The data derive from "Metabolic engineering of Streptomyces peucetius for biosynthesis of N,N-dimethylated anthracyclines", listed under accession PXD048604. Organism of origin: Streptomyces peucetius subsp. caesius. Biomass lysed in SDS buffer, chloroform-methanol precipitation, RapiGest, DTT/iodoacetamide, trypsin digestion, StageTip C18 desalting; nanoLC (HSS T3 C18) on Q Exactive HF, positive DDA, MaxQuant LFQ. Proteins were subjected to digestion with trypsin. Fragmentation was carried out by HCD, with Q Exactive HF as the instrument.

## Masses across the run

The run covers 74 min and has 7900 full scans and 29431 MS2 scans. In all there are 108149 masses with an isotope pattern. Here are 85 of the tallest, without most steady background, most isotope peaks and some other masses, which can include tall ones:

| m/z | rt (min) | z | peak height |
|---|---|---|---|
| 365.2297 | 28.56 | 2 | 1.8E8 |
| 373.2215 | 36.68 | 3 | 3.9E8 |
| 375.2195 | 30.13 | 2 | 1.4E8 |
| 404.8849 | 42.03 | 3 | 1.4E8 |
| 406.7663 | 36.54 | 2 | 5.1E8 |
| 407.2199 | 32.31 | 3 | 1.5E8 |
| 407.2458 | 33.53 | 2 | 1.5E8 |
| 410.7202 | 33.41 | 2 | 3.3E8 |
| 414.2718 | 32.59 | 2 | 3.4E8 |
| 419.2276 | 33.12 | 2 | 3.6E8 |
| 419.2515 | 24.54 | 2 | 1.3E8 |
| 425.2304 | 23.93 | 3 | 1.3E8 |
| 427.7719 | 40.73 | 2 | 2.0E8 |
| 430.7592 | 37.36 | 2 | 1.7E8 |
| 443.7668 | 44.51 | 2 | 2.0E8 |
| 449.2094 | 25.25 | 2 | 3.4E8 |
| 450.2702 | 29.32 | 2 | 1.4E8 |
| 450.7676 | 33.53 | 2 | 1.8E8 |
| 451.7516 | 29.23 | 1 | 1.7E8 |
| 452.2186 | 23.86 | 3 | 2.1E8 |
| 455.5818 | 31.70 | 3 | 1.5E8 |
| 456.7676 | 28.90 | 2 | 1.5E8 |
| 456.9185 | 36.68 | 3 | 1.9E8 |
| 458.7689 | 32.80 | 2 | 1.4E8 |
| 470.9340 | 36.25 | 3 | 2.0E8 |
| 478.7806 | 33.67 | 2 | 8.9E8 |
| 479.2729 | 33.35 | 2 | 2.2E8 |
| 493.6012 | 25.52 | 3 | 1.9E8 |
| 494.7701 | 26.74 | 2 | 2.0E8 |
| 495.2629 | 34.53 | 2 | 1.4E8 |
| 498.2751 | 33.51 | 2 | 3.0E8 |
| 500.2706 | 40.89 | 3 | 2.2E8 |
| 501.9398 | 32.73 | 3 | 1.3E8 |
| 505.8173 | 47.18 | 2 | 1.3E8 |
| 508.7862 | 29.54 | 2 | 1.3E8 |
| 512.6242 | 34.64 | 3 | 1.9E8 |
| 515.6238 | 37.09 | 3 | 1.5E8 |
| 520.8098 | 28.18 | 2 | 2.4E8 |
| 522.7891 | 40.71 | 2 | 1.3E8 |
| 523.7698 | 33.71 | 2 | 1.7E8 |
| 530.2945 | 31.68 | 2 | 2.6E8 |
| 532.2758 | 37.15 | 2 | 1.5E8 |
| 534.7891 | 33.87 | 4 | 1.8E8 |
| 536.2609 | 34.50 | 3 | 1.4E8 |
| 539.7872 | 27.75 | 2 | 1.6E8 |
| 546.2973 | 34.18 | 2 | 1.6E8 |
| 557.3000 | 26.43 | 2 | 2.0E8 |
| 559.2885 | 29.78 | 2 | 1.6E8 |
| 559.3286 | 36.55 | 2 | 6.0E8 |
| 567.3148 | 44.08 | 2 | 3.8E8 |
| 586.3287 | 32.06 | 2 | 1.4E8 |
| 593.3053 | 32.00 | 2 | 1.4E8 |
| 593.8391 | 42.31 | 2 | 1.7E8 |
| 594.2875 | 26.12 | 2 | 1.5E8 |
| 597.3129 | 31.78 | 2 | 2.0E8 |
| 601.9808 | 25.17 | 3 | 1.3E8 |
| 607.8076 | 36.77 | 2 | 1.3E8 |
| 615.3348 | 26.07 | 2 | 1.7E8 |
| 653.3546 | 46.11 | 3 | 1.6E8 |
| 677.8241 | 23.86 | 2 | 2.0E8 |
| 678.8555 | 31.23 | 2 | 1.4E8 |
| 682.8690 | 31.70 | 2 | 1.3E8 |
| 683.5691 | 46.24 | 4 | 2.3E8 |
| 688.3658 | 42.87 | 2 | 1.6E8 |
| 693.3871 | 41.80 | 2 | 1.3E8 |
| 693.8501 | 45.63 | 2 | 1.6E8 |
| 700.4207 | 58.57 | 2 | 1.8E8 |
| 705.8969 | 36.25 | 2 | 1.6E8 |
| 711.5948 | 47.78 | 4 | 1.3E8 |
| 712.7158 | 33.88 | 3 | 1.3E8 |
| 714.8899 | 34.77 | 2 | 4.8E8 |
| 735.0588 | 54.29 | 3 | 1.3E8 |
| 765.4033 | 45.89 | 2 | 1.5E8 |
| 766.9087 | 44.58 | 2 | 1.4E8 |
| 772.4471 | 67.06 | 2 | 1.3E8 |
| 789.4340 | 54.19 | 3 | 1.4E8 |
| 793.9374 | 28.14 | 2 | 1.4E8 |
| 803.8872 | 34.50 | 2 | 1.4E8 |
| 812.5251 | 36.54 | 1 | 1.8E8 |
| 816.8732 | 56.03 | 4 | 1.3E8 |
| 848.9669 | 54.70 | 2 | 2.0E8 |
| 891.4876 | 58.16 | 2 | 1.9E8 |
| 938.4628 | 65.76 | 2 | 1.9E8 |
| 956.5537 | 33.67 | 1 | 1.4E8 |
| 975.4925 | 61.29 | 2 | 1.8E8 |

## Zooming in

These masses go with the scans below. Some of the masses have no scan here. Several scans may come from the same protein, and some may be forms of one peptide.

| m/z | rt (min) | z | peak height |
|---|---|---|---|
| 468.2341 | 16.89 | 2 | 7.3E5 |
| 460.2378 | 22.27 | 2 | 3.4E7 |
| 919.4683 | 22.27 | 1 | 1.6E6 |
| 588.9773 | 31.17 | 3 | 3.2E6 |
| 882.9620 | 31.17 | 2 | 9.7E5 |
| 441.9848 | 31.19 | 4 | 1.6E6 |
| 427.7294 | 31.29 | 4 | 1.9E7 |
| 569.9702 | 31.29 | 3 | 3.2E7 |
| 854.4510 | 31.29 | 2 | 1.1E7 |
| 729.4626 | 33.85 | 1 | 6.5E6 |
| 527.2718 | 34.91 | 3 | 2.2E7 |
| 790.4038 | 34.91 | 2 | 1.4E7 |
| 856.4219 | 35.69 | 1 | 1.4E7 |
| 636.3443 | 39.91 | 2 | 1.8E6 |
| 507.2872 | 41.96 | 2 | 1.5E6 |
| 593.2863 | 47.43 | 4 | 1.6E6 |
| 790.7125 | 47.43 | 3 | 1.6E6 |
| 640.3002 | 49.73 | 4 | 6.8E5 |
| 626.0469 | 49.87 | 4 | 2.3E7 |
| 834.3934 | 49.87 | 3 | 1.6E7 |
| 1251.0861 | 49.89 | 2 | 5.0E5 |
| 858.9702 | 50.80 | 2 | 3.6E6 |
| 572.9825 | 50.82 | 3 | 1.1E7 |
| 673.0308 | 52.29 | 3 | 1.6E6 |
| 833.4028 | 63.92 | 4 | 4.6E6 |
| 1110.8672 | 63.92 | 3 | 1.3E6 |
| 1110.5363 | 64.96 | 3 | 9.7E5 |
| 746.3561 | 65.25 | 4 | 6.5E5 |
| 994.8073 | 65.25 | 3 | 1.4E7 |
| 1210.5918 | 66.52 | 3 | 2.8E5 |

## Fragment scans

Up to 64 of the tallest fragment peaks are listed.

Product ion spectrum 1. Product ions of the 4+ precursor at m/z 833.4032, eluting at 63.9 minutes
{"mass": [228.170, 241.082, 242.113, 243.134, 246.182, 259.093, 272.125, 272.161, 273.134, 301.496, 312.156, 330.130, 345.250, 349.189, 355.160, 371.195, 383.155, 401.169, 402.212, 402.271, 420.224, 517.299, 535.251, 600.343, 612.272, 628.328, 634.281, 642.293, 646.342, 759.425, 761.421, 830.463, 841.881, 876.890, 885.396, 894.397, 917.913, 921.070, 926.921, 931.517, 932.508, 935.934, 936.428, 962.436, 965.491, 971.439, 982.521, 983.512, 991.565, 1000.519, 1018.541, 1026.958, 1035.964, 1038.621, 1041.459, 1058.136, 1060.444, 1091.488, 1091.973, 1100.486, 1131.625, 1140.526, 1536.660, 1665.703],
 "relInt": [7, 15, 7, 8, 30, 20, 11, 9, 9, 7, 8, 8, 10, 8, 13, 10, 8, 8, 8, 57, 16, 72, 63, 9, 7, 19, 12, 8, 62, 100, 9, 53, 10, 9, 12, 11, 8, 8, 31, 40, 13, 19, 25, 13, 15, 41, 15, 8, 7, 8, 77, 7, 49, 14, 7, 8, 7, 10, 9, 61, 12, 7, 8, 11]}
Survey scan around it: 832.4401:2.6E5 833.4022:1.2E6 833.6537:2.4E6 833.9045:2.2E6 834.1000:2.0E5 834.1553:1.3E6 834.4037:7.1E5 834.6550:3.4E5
Possible sequences:
1. YGKADPFDFVFHGGSGSTAEEISTALEN(deam)GVVK 99%
From: Fructose-bisphosphate aldolase (fbaA, A0ABY6I8X1)
Peak identities:
246.182  y2
345.250  y3
402.271  y4
517.299  y5
646.342  y6
759.425  y7
830.463  y8
931.517  y9
1018.541  y10
1131.625  y11
349.189  b3
420.224  b4
535.251  b5
894.397  b8
1041.459  b9
1140.526  b10
841.881  b16++
885.396  b17++
971.439  b19++
1035.964  b20++
1100.486  b21++
228.170  y2-H2O
628.328  y6-H2O
402.212  b4-H2O
876.890  b17-NH3++
926.921  b18-H2O++
962.436  b19-H2O++
1026.958  b20-H2O++
1091.488  b21-H2O++
1091.973  b21-NH3++
241.082  int EE-H2O
243.134  int EI
259.093  int EE
272.125  int N(deam)GV
330.130  int AEE
371.195  int N(deam)GVV
401.169  int EN(deam)GV

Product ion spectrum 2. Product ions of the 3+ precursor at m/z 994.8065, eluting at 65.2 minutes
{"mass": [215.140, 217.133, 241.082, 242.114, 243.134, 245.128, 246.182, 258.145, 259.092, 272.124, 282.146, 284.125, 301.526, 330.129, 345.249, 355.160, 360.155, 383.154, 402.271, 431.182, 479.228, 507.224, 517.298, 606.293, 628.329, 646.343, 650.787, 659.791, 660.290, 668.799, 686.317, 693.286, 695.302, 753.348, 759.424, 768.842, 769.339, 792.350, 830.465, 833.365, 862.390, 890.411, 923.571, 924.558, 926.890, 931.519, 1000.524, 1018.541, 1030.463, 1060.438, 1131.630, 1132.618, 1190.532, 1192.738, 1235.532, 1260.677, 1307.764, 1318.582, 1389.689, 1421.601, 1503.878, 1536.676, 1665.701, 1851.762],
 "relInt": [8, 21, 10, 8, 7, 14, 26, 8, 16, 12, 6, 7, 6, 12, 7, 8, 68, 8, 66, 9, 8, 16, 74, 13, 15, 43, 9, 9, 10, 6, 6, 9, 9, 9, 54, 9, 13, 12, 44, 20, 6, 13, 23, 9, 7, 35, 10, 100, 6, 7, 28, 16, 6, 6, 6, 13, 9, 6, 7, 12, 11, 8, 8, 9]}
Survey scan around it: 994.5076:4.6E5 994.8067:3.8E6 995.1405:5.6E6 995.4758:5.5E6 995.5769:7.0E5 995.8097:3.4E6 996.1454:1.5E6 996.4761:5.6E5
Relative to scan 1, the neutral mass is about 348.19 Da lighter. Shared peaks include scan 1's y4, y5, y6, y7, y8, y9, y10 and y11. Moved by the same mass: that scan's b9 to 693.286 (b6 here), b10 to 792.350 (b7 here).
Possible sequences:
1. ADPFDFVFHGGSGSTAEEISTALEN(deam)GVVK 99%
From: Fructose-bisphosphate aldolase (fbaA, A0ABY6I8X1)
Peak identities:
246.182  y2
345.249  y3
402.271  y4
517.298  y5
646.343  y6
759.424  y7
830.465  y8
931.519  y9
1018.541  y10
1131.630  y11
1260.677  y12
1389.689  y13
284.125  b3
693.286  b6
792.350  b7
1190.532  b11
1421.601  b14
1851.762  b18
628.329  y6-H2O
1000.524  y10-H2O
215.140  int EI-CO
217.133  int PF-CO
241.082  int EE-H2O
243.134  int EI
245.128  int PF
259.092  int EE
272.124  int N(deam)GV
330.129  int AEE
360.155  int DPF
507.224  int PFDF
606.293  int PFDFV

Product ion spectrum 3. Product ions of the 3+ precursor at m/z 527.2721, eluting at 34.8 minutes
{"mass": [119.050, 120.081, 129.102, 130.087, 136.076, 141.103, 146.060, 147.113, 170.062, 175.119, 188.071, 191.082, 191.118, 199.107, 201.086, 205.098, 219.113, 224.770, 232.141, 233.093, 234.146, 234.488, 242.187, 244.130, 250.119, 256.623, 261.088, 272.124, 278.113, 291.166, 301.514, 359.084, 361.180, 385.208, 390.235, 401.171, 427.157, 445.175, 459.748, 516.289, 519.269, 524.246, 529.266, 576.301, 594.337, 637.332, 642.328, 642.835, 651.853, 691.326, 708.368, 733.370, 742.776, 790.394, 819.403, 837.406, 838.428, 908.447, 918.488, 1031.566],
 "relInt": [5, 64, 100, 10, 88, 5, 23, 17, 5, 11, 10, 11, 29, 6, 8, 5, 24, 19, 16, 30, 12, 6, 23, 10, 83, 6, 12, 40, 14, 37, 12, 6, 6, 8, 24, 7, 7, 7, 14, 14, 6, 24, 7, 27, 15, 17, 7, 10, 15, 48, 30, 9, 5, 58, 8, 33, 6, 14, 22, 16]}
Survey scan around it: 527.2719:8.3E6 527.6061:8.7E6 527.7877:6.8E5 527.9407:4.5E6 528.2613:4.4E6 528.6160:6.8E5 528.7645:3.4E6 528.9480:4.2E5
Possible sequences:
1. NYDGVLKVDGEVGSK 99%
From: Fructose-bisphosphate aldolase (fbaA, A0ABY6I8X1)
Peak identities:
147.113  y1
234.146  y2
291.166  y3
390.235  y4
519.269  y5
576.301  y6
691.326  y7
918.488  y9
459.748  y9++
1031.566  y10
516.289  y10++
594.337  y12++
651.853  y13++
733.370  y14++
278.113  b2
790.394  b7
129.102  y1-H2O
130.087  y1-NH3
642.835  y13-H2O++
261.088  b2-NH3
250.119  a2
242.187  int LK
244.130  int VGS
272.124  int DGV
385.208  int DGVL
136.076  Y immonium

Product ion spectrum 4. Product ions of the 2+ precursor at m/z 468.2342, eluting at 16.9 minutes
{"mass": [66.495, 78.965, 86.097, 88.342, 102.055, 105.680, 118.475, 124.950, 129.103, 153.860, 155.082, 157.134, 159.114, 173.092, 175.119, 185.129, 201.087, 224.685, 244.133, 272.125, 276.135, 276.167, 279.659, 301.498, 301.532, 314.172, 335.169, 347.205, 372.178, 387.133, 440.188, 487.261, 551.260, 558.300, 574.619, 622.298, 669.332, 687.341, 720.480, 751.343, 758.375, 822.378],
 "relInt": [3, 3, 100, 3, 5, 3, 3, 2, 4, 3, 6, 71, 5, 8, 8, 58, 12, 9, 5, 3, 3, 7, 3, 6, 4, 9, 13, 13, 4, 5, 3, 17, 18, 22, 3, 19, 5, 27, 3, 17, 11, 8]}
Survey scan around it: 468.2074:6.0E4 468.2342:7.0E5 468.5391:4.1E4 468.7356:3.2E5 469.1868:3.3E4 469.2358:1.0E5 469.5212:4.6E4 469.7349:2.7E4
Possible sequences:
1. LAEAGM(ox)ATR 99%
From: Fructose-bisphosphate aldolase (fbaA, A0ABY6I8X1)
Peak identities:
175.119  y1
276.167  y2
347.205  y3
551.260  y5
276.135  y5++
622.298  y6
751.343  y7
822.378  y8
185.129  b2
314.172  b3
487.261  y5-CH4SO
244.133  y5-CH4SO++
558.300  y6-CH4SO
687.341  y7-CH4SO
758.375  y8-CH4SO
157.134  a2
155.082  int AT-H2O
173.092  int AT
201.087  int AE
272.125  int AEA
86.097  L/I immonium
102.055  E immonium

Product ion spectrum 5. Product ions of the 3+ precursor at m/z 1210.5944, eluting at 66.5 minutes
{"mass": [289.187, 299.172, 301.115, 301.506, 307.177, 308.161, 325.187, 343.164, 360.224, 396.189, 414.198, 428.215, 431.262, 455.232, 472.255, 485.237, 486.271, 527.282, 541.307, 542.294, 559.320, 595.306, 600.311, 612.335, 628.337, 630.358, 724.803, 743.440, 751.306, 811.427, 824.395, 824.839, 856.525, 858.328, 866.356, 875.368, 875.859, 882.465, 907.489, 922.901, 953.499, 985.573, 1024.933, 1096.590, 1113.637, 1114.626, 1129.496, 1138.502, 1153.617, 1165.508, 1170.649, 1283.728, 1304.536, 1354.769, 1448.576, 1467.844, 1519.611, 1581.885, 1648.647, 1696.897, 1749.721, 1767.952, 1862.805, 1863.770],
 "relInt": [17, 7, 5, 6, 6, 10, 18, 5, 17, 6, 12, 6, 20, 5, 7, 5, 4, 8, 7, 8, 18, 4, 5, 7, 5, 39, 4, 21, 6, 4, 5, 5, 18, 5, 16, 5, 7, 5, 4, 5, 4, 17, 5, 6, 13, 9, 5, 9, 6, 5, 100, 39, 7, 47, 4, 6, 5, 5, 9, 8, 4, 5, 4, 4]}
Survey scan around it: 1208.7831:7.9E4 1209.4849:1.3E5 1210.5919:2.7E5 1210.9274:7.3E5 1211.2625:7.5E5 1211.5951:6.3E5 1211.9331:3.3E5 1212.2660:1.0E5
Possible sequences:
1. NPLFQSHM(ox)WDGSAETLADN(deam)LTIGQELLAQAAAAK isolated at M+1 85%
From: Fructose-bisphosphate aldolase (fbaA, A0ABY6I8X1)
Peak identities:
289.187  y3
360.224  y4
431.262  y5
559.320  y6
630.358  y7
743.440  y8
856.525  y9
985.573  y10
1113.637  y11
1170.649  y12
1283.728  y13
325.187  b3
472.255  b4
600.311  b5
542.294  y6-NH3
1096.590  y11-NH3
1153.617  y12-NH3
307.177  b3-H2O
308.161  b3-NH3
455.232  b4-NH3
299.172  int IGQ
428.215  int IGQE
486.271  int PLFQ

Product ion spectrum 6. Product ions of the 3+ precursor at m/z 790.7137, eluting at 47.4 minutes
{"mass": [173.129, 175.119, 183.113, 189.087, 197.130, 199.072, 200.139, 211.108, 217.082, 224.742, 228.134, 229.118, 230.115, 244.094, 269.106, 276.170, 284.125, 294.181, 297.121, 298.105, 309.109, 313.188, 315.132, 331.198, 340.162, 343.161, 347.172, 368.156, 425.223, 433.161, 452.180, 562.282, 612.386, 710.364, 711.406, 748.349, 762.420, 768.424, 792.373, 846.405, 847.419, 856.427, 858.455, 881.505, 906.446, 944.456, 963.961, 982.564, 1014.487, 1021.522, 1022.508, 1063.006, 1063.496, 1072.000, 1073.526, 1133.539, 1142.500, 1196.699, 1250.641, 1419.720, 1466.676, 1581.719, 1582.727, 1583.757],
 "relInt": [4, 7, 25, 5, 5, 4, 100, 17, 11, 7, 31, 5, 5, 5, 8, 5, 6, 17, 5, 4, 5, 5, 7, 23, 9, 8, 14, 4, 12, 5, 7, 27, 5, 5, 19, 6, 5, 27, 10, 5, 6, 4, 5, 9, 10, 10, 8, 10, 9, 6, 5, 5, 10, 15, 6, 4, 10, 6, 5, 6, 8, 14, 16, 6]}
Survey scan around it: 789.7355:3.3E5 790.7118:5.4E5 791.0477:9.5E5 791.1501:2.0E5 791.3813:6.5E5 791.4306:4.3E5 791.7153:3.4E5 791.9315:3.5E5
Possible sequences:
1. NLDTDTQYAFTRPVADHMFK 99%
From: Fructose-bisphosphate aldolase (fbaA, A0ABY6I8X1)
Peak identities:
294.181  y2
425.223  y3
562.282  y4
748.349  y6
847.419  y7
1419.720  y12
710.364  y12++
906.446  y15++
963.961  y16++
1014.487  y17++
1072.000  y18++
228.134  b2
343.161  b3
276.170  y2-H2O
211.108  b2-NH3
200.139  a2
189.087  int DT-CO
197.130  int PV
199.072  int DT-H2O
217.082  int DT
229.118  int LD
230.115  int TQ
269.106  int HM

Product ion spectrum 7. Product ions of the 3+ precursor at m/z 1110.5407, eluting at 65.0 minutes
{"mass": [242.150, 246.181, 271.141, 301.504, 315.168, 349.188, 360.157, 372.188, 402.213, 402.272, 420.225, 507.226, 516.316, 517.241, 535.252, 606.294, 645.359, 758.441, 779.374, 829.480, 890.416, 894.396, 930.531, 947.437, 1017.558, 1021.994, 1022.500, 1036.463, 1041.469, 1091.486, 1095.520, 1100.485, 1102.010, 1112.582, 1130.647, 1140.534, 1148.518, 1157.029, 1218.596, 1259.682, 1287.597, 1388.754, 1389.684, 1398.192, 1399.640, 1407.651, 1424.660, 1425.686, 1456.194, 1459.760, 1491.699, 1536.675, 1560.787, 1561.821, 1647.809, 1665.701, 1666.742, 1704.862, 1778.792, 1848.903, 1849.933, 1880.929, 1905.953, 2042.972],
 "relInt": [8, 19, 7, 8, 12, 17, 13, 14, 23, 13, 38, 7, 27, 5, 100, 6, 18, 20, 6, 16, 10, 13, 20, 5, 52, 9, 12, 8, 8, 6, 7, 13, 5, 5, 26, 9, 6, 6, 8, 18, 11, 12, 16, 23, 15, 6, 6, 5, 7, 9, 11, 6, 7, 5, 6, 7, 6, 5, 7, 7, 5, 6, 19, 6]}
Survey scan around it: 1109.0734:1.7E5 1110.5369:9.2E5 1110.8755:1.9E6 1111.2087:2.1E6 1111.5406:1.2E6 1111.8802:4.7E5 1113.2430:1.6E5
Relative to scan 1, the neutral mass is about 0.98 Da lighter. Shared peaks include scan 1's b4, b5, b8, b9, b10, b21++, y2 and y4. Shifted by that mass: scan 1's y5 to 516.316, y6 to 645.359, y7 to 758.441, y8 to 829.480, y9 to 930.531.
Possible sequences:
1. YGKADPFDFVFHGGSGSTAEEISTALENGVVK 99%
From: Fructose-bisphosphate aldolase (fbaA, A0ABY6I8X1)
Peak identities:
246.181  y2
402.272  y4
516.316  y5
645.359  y6
758.441  y7
829.480  y8
930.531  y9
1017.558  y10
1130.647  y11
1259.682  y12
1388.754  y13
1459.760  y14
1560.787  y15
1704.862  y17
1848.903  y19
1905.953  y20
2042.972  y21
1021.994  y21++
1095.520  y22++
1218.596  y24++
1398.192  y27++
349.188  b3
420.225  b4
535.252  b5
779.374  b7
894.396  b8
1041.469  b9
1140.534  b10
1287.597  b11
1424.660  b12
1100.485  b21++
1157.029  b22++
1407.651  b27++
1389.684  y27-NH3++
402.213  b4-H2O
517.241  b5-H2O
1091.486  b21-H2O++
1148.518  b22-NH3++
271.141  int NGV
315.168  int KAD
360.157  int DPF
372.188  int GKAD
507.226  int PFDF
606.294  int PFDFV
1022.500  y21++ M+1

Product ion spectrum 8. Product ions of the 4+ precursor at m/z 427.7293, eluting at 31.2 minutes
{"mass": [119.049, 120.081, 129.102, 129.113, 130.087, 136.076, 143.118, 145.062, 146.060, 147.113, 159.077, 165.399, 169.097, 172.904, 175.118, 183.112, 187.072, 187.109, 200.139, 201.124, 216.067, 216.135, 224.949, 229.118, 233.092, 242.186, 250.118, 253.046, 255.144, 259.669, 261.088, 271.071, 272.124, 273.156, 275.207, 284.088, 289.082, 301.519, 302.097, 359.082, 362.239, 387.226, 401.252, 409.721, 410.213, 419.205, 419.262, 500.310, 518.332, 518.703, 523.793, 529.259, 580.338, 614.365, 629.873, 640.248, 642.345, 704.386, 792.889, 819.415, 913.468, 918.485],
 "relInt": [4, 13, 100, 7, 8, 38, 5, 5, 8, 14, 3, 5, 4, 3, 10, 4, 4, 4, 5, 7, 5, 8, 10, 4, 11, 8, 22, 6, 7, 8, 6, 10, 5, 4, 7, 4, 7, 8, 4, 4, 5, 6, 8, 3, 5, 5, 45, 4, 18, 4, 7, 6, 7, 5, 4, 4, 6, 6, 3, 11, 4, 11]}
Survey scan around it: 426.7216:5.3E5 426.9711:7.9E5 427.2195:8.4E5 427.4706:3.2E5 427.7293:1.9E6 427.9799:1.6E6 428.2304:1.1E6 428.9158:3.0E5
Against scan 3, this peptide measures about 128.09 Da heavier. Shared peaks include scan 3's y1. Moved by the same mass: that scan's y2 to 362.239 (y3 here), y3 to 419.262 (y4 here), y4 to 518.332 (y5 here), y6 to 704.386 (y7 here), y7 to 819.415 (y8 here).
Possible sequences:
1. NYDGVLKVDGEVGSKK 99%
From: Fructose-bisphosphate aldolase (fbaA, A0ABY6I8X1)
Peak identities:
147.113  y1
275.207  y2
362.239  y3
419.262  y4
518.332  y5
259.669  y5++
704.386  y7
819.415  y8
410.213  y8++
918.485  y9
523.793  y10++
580.338  y11++
387.226  y11+++
629.873  y12++
129.102  y1-H2O
130.087  y1-NH3
401.252  y4-H2O
500.310  y5-H2O
261.088  b2-NH3
250.118  a2
145.062  int GS
159.077  int GE-CO
187.072  int GE
201.124  int EV-CO
216.135  int SK
229.118  int EV
242.186  int LK
255.144  int GSK-H2O
272.124  int DGV
273.156  int GSK
284.088  int DGE-H2O
302.097  int DGE
136.076  Y immonium

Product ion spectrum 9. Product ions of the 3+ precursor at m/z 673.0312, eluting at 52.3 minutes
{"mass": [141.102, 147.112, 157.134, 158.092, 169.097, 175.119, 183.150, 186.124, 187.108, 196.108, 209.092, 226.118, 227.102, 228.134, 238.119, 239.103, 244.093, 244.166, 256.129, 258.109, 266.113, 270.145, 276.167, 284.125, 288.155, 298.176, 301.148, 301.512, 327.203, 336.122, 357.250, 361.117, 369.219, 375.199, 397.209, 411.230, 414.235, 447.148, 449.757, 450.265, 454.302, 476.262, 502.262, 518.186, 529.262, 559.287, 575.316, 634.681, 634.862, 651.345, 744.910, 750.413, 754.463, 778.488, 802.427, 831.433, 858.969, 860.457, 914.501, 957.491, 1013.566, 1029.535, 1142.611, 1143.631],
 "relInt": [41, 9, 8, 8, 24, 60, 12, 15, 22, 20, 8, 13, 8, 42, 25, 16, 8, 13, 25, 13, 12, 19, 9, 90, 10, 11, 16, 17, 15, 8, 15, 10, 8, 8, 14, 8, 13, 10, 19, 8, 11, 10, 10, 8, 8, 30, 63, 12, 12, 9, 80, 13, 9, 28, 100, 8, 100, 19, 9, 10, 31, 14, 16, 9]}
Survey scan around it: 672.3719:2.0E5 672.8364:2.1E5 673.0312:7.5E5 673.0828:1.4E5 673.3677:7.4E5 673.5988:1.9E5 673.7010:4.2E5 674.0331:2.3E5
Possible sequences:
1. DK(cam)LDGYVRPLLDISAER 35%
2. (cam)-DKLDGYVRPLLDISAER 35%
3. D(cam)KLDGYVRPLLDISAER 5%
From: Fructose-bisphosphate aldolase (fbaA, A0ABY6I8X1), if the peptide is right
Peak identities, taking the likeliest candidate:
175.119  y1
375.199  y3
575.316  y5
1013.566  y9
634.862  y11++
744.910  y13++
802.427  y14++
858.969  y15++
301.148  b2
414.235  b3
529.262  b4
158.092  y1-NH3
449.757  y8-H2O++
284.125  b2-NH3
397.209  b3-NH3
256.129  b4-H2O++
336.122  int DGY
476.262  int GYVR

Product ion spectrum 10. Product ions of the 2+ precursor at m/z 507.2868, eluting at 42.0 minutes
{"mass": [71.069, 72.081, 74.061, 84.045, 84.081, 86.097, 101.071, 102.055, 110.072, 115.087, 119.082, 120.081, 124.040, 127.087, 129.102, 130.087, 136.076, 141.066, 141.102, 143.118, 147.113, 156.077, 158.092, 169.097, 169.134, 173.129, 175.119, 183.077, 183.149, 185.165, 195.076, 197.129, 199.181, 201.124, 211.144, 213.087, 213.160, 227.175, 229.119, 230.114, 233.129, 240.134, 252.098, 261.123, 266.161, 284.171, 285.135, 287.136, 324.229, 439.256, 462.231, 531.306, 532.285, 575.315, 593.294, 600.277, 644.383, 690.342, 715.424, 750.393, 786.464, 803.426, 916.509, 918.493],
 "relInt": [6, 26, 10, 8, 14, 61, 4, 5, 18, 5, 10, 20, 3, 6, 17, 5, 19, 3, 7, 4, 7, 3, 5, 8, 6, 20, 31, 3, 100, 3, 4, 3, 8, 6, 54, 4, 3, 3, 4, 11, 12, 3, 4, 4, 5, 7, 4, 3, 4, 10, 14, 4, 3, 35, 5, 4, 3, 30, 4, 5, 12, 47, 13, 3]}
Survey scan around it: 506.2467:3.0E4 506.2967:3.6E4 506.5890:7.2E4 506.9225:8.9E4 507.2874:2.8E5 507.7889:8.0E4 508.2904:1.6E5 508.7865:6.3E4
Possible sequences:
1. PLLDISAER 99%
From: Fructose-bisphosphate aldolase (fbaA, A0ABY6I8X1)
Peak identities:
175.119  y1
462.231  y4
575.315  y5
690.342  y6
803.426  y7
916.509  y8
211.144  b2
324.229  b3
439.256  b4
158.092  y1-NH3
287.136  y2-NH3
183.149  a2
173.129  int IS-CO
199.181  int LL-CO
201.124  int IS
227.175  int LL
229.119  int LD
84.045  E-H2O immonium
86.097  L/I immonium
102.055  E immonium

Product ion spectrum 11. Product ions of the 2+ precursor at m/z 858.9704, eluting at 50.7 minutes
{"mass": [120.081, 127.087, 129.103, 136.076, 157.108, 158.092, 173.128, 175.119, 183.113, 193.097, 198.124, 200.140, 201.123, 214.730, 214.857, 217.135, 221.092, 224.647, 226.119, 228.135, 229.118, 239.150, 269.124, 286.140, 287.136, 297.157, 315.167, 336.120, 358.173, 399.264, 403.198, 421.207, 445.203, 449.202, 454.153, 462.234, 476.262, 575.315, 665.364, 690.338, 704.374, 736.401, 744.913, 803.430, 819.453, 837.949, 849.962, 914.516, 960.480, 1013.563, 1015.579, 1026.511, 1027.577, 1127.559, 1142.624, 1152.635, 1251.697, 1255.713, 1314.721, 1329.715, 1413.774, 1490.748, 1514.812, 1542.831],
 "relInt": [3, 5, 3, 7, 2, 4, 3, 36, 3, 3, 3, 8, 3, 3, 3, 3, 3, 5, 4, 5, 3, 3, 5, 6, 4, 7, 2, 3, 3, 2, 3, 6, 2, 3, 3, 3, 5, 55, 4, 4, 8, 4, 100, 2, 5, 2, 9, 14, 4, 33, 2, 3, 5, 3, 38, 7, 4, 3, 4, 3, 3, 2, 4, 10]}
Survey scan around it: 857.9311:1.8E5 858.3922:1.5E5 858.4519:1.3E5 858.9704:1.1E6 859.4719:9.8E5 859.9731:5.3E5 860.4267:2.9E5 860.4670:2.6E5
Relative to scan 10, this peptide measures about 703.37 Da heavier. Shared peaks include that scan's y1, y4, y5, y6 and y7. Moved by the same mass: that scan's b2 to 914.516 (b8 here), b4 to 1142.624 (b10 here).
Possible sequences:
1. LDGYVRPLLDISAER 99%
From: Fructose-bisphosphate aldolase (fbaA, A0ABY6I8X1)
Peak identities:
175.119  y1
462.234  y4
575.315  y5
690.338  y6
803.430  y7
1013.563  y9
744.913  y13++
229.118  b2
286.140  b3
449.202  b4
704.374  b6
914.516  b8
1142.624  b10
1255.713  b11
1413.774  b13
1542.831  b14
157.108  y1-H2O
158.092  y1-NH3
287.136  y2-NH3
358.173  y3-NH3
445.203  y4-NH3
1152.635  y10-NH3
1251.697  y11-NH3
736.401  y13-NH3++
201.123  a2
421.207  a4
849.962  precursor-H2O++
193.097  int GY-CO
221.092  int GY
336.120  int DGY
476.262  int GYVR
136.076  Y immonium

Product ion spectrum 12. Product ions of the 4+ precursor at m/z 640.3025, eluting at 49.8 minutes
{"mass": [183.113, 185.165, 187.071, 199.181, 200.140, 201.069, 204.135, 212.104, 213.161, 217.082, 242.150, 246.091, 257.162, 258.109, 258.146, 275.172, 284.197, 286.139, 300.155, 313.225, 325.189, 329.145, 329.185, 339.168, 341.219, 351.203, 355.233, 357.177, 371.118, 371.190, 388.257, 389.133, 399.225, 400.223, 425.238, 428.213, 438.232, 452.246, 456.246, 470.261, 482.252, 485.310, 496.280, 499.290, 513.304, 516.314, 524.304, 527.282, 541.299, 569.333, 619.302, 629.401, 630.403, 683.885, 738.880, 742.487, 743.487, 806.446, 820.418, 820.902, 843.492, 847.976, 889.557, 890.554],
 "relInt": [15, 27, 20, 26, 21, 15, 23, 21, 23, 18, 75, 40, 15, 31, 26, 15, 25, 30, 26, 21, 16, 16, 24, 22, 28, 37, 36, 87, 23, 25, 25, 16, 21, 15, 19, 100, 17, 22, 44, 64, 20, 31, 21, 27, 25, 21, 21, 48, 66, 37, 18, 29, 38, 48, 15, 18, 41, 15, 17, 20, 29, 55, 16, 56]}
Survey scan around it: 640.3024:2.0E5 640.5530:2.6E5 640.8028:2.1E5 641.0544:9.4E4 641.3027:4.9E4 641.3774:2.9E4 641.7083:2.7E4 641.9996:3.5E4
Possible sequences: unknown

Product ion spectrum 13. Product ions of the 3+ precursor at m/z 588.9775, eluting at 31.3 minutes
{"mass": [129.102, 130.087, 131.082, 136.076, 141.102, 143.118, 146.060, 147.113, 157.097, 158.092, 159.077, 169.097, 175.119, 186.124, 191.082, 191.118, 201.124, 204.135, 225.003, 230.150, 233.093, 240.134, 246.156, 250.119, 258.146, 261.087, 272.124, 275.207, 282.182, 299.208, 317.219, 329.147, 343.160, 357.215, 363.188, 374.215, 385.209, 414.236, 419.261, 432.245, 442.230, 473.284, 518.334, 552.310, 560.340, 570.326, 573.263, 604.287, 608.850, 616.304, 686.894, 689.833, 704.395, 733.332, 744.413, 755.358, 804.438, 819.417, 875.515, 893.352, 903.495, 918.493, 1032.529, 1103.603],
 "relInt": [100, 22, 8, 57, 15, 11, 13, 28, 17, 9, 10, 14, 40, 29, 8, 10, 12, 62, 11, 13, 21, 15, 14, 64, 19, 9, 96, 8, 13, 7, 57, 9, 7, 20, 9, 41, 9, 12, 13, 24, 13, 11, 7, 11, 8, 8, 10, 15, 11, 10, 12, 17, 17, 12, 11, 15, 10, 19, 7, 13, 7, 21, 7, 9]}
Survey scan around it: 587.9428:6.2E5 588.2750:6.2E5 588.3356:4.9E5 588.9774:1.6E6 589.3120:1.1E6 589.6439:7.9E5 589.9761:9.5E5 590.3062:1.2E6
Compared with scan 8, this peptide measures about 57.02 Da heavier. Recurring here: scan 8's y1, y2, y4, y5, y7, y8 and y9. Shifted by that mass, divided by the ion's charge: that scan's y10++ to 552.310, y11++ to 608.850.
Possible sequences:
1. NYDGVLK(cam)VDGEVGSKK 90%
From: Fructose-bisphosphate aldolase (fbaA, A0ABY6I8X1)
Peak identities:
147.113  y1
275.207  y2
419.261  y4
518.334  y5
704.395  y7
819.417  y8
918.493  y9
1103.603  y10
552.310  y10++
608.850  y11++
686.894  y13++
744.413  y14++
129.102  y1-H2O
130.087  y1-NH3
261.087  b2-NH3
250.119  a2
272.124  int DGV
343.160  int GEVG
385.209  int DGVL
136.076  Y immonium

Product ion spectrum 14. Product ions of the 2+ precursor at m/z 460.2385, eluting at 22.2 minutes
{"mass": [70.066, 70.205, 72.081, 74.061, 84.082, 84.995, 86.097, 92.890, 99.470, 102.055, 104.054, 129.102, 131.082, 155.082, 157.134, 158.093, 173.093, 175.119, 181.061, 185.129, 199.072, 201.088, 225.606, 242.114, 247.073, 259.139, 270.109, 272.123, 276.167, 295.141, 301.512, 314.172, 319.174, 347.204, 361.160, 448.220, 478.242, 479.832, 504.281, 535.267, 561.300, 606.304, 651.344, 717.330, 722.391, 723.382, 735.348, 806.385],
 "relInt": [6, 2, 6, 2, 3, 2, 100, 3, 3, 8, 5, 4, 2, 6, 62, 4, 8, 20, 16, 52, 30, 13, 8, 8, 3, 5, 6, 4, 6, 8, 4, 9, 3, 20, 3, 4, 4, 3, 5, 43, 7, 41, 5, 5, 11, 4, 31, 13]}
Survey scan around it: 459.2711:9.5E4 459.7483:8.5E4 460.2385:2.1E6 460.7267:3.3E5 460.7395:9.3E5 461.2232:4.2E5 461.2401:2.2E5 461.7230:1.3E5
Compared with scan 4, this peptide measures about 15.99 Da lighter. Shared peaks include scan 4's b2, b3, y1, y2 and y3. Moved by the same mass: that scan's y5 to 535.267, y6 to 606.304, y7 to 735.348, y8 to 806.385.
Possible sequences:
1. LAEAGMATR 99%
From: Fructose-bisphosphate aldolase (fbaA, A0ABY6I8X1)
Peak identities:
175.119  y1
276.167  y2
347.204  y3
478.242  y4
535.267  y5
606.304  y6
735.348  y7
806.385  y8
185.129  b2
314.172  b3
158.093  y1-NH3
259.139  y2-NH3
295.141  y6-NH3++
717.330  y7-H2O
157.134  a2
155.082  int AT-H2O
173.093  int AT
201.088  int AE
272.123  int AEA
74.061  T immonium
86.097  L/I immonium
102.055  E immonium
104.054  M immonium

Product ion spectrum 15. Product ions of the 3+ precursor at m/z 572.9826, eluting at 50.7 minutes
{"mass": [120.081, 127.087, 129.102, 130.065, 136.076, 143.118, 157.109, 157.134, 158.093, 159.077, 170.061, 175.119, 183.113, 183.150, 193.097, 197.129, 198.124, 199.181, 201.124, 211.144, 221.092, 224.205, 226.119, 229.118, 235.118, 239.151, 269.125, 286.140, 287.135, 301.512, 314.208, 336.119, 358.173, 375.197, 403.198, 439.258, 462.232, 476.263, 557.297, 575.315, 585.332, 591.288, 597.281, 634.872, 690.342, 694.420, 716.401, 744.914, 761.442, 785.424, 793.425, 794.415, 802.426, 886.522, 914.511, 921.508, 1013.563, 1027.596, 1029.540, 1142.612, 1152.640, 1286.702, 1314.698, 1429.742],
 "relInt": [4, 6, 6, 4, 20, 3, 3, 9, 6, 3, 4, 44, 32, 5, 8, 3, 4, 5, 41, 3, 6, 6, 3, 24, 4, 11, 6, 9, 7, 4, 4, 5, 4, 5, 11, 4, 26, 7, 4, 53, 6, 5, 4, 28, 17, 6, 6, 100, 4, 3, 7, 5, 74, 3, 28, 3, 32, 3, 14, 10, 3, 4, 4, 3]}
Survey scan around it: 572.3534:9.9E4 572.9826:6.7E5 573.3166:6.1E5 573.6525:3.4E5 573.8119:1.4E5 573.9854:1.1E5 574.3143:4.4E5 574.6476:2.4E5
Same neutral mass as scan 11, at another charge and at about the same time. The peaks in common include scan 11's b8, b10, y1, y4, y5, y6, y9 and y13++.
Possible sequences:
1. LDGYVRPLLDISAER 99%
From: Fructose-bisphosphate aldolase (fbaA, A0ABY6I8X1)
Peak identities:
175.119  y1
375.197  y3
462.232  y4
575.315  y5
690.342  y6
1013.563  y9
585.332  y10++
634.872  y11++
716.401  y12++
744.914  y13++
802.426  y14++
229.118  b2
286.140  b3
914.511  b8
1027.596  b9
1142.612  b10
157.109  y1-H2O
158.093  y1-NH3
287.135  y2-NH3
358.173  y3-NH3
785.424  y7-H2O
1152.640  y10-NH3
793.425  y14-H2O++
201.124  a2
159.077  int SA
183.150  int PL-CO
193.097  int GY-CO
211.144  int PL
221.092  int GY
336.119  int DGY
439.258  int PLLD
476.263  int GYVR
136.076  Y immonium

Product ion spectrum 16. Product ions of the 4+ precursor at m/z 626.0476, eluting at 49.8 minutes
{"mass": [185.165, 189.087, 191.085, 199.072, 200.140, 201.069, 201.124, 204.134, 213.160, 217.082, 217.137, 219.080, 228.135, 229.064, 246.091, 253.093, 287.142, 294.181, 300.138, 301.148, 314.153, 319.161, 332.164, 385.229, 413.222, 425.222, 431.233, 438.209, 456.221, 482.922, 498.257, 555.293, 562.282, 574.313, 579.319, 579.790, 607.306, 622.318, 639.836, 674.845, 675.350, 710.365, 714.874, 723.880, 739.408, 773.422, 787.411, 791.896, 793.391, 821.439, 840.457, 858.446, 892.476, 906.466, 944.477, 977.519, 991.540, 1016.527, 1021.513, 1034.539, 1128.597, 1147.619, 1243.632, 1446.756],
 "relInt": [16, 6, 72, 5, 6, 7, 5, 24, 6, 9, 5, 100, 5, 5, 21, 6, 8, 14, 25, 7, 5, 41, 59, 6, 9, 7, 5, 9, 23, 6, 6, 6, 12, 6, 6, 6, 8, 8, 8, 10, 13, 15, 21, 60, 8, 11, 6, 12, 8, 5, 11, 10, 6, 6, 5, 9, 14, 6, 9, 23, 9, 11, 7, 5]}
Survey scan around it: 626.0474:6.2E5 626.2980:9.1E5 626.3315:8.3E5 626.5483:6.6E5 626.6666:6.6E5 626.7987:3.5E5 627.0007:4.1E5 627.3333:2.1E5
Relative to scan 6, the neutral mass is about 131.04 Da heavier. The peaks in common include scan 6's y2, y3, y4 and y12++.
Possible sequences:
1. MNLDTDTQYAFTRPVADHMFK 90%
From: Fructose-bisphosphate aldolase (fbaA, A0ABY6I8X1)
Peak identities:
294.181  y2
425.222  y3
562.282  y4
674.845  y11++
710.365  y12++
791.896  y13++
246.091  b2
229.064  b2-NH3
675.350  y11++ M+1

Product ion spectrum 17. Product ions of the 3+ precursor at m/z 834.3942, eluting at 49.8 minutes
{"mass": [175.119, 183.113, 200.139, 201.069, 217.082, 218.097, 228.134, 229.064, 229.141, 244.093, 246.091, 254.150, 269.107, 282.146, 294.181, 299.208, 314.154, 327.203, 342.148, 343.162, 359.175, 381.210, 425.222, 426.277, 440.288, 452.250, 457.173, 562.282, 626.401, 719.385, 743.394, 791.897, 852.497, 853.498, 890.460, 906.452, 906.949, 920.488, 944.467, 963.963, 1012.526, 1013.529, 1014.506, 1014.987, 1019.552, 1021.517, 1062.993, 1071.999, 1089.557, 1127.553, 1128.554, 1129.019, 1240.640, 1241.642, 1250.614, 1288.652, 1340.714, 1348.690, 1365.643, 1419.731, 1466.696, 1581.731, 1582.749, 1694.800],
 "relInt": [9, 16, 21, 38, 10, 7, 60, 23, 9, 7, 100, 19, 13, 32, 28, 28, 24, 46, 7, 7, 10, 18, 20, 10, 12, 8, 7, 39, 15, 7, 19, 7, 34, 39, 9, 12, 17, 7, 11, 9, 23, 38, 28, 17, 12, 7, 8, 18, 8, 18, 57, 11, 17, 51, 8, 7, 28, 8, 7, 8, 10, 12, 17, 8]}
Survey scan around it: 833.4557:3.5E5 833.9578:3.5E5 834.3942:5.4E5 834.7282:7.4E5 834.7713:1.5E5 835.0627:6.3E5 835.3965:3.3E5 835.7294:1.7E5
Same neutral mass as scan 16, at another charge and at about the same time. The peaks in common include that scan's b2, y2, y3, y4 and y13++.
Possible sequences:
1. MNLDTDTQYAFTRPVADHMFK 99%
From: Fructose-bisphosphate aldolase (fbaA, A0ABY6I8X1)
Peak identities:
294.181  y2
425.222  y3
562.282  y4
944.467  y8
1348.690  y11
1419.731  y12
791.897  y13++
906.452  y15++
963.963  y16++
1071.999  y18++
1128.554  y19++
246.091  b2
359.175  b3
1062.993  y18-H2O++
229.064  b2-NH3
342.148  b3-NH3
457.173  b4-NH3
218.097  a2
343.162  int NLD
906.949  y15++ M+1
Likely also present: VGAVVLDC(cam)PEPVALAR (2+), giving y1 175.119, b3 228.134, b4 327.203, y6 626.401, y8 852.497, y9 1012.526, y10 1127.553, y11 1240.640

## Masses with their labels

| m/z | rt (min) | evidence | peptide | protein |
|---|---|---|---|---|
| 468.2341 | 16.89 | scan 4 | LAEAGM(ox)ATR | fbaA |
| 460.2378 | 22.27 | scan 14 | LAEAGMATR | fbaA |
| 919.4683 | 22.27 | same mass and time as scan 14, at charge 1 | LAEAGMATR | fbaA |
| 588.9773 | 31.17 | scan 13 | NYDGVLK(cam)VDGEVGSKK | fbaA |
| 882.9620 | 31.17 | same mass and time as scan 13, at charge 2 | NYDGVLK(cam)VDGEVGSKK | fbaA |
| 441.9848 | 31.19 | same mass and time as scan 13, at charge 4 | NYDGVLK(cam)VDGEVGSKK | fbaA |
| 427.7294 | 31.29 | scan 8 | NYDGVLKVDGEVGSKK | fbaA |
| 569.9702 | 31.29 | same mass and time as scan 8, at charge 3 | NYDGVLKVDGEVGSKK | fbaA |
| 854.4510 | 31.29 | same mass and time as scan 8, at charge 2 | NYDGVLKVDGEVGSKK | fbaA |
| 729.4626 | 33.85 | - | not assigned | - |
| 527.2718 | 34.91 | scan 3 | NYDGVLKVDGEVGSK | fbaA |
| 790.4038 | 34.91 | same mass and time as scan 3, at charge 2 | NYDGVLKVDGEVGSK | fbaA |
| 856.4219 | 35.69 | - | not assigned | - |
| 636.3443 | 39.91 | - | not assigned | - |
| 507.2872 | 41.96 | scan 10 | PLLDISAER | fbaA |
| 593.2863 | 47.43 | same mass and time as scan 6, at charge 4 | NLDTDTQYAFTRPVADHMFK | fbaA |
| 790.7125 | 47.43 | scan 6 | NLDTDTQYAFTRPVADHMFK | fbaA |
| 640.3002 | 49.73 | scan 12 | not assigned | - |
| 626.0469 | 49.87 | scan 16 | MNLDTDTQYAFTRPVADHMFK | fbaA |
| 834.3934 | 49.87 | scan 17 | MNLDTDTQYAFTRPVADHMFK | fbaA |
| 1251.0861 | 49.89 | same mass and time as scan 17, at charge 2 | MNLDTDTQYAFTRPVADHMFK | fbaA |
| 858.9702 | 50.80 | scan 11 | LDGYVRPLLDISAER | fbaA |
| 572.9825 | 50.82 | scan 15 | LDGYVRPLLDISAER | fbaA |
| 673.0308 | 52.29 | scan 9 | DK(cam)LDGYVRPLLDISAER (only a guess) | fbaA, if the peptide is right |
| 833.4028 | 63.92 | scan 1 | YGKADPFDFVFHGGSGSTAEEISTALEN(deam)GVVK | fbaA |
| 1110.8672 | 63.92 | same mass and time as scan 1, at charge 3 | YGKADPFDFVFHGGSGSTAEEISTALEN(deam)GVVK | fbaA |
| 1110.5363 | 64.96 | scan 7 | YGKADPFDFVFHGGSGSTAEEISTALENGVVK | fbaA |
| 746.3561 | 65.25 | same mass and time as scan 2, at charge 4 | ADPFDFVFHGGSGSTAEEISTALEN(deam)GVVK | fbaA |
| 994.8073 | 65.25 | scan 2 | ADPFDFVFHGGSGSTAEEISTALEN(deam)GVVK | fbaA |
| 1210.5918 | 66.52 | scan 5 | NPLFQSHM(ox)WDGSAETLADN(deam)LTIGQELLAQAAAAK isolated at M+1 | fbaA |

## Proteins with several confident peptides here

- Scans 1, 2, 3, 4, 5, 6, 7, 8, 10, 11, 13, 14, 15, 16 and 17: 10 peptides of Fructose-bisphosphate aldolase (fbaA, A0ABY6I8X1). These scans cover residues 102-116, 122-155, 238-306 and 316-324 of its 340 residues. Scan 9 may belong here too.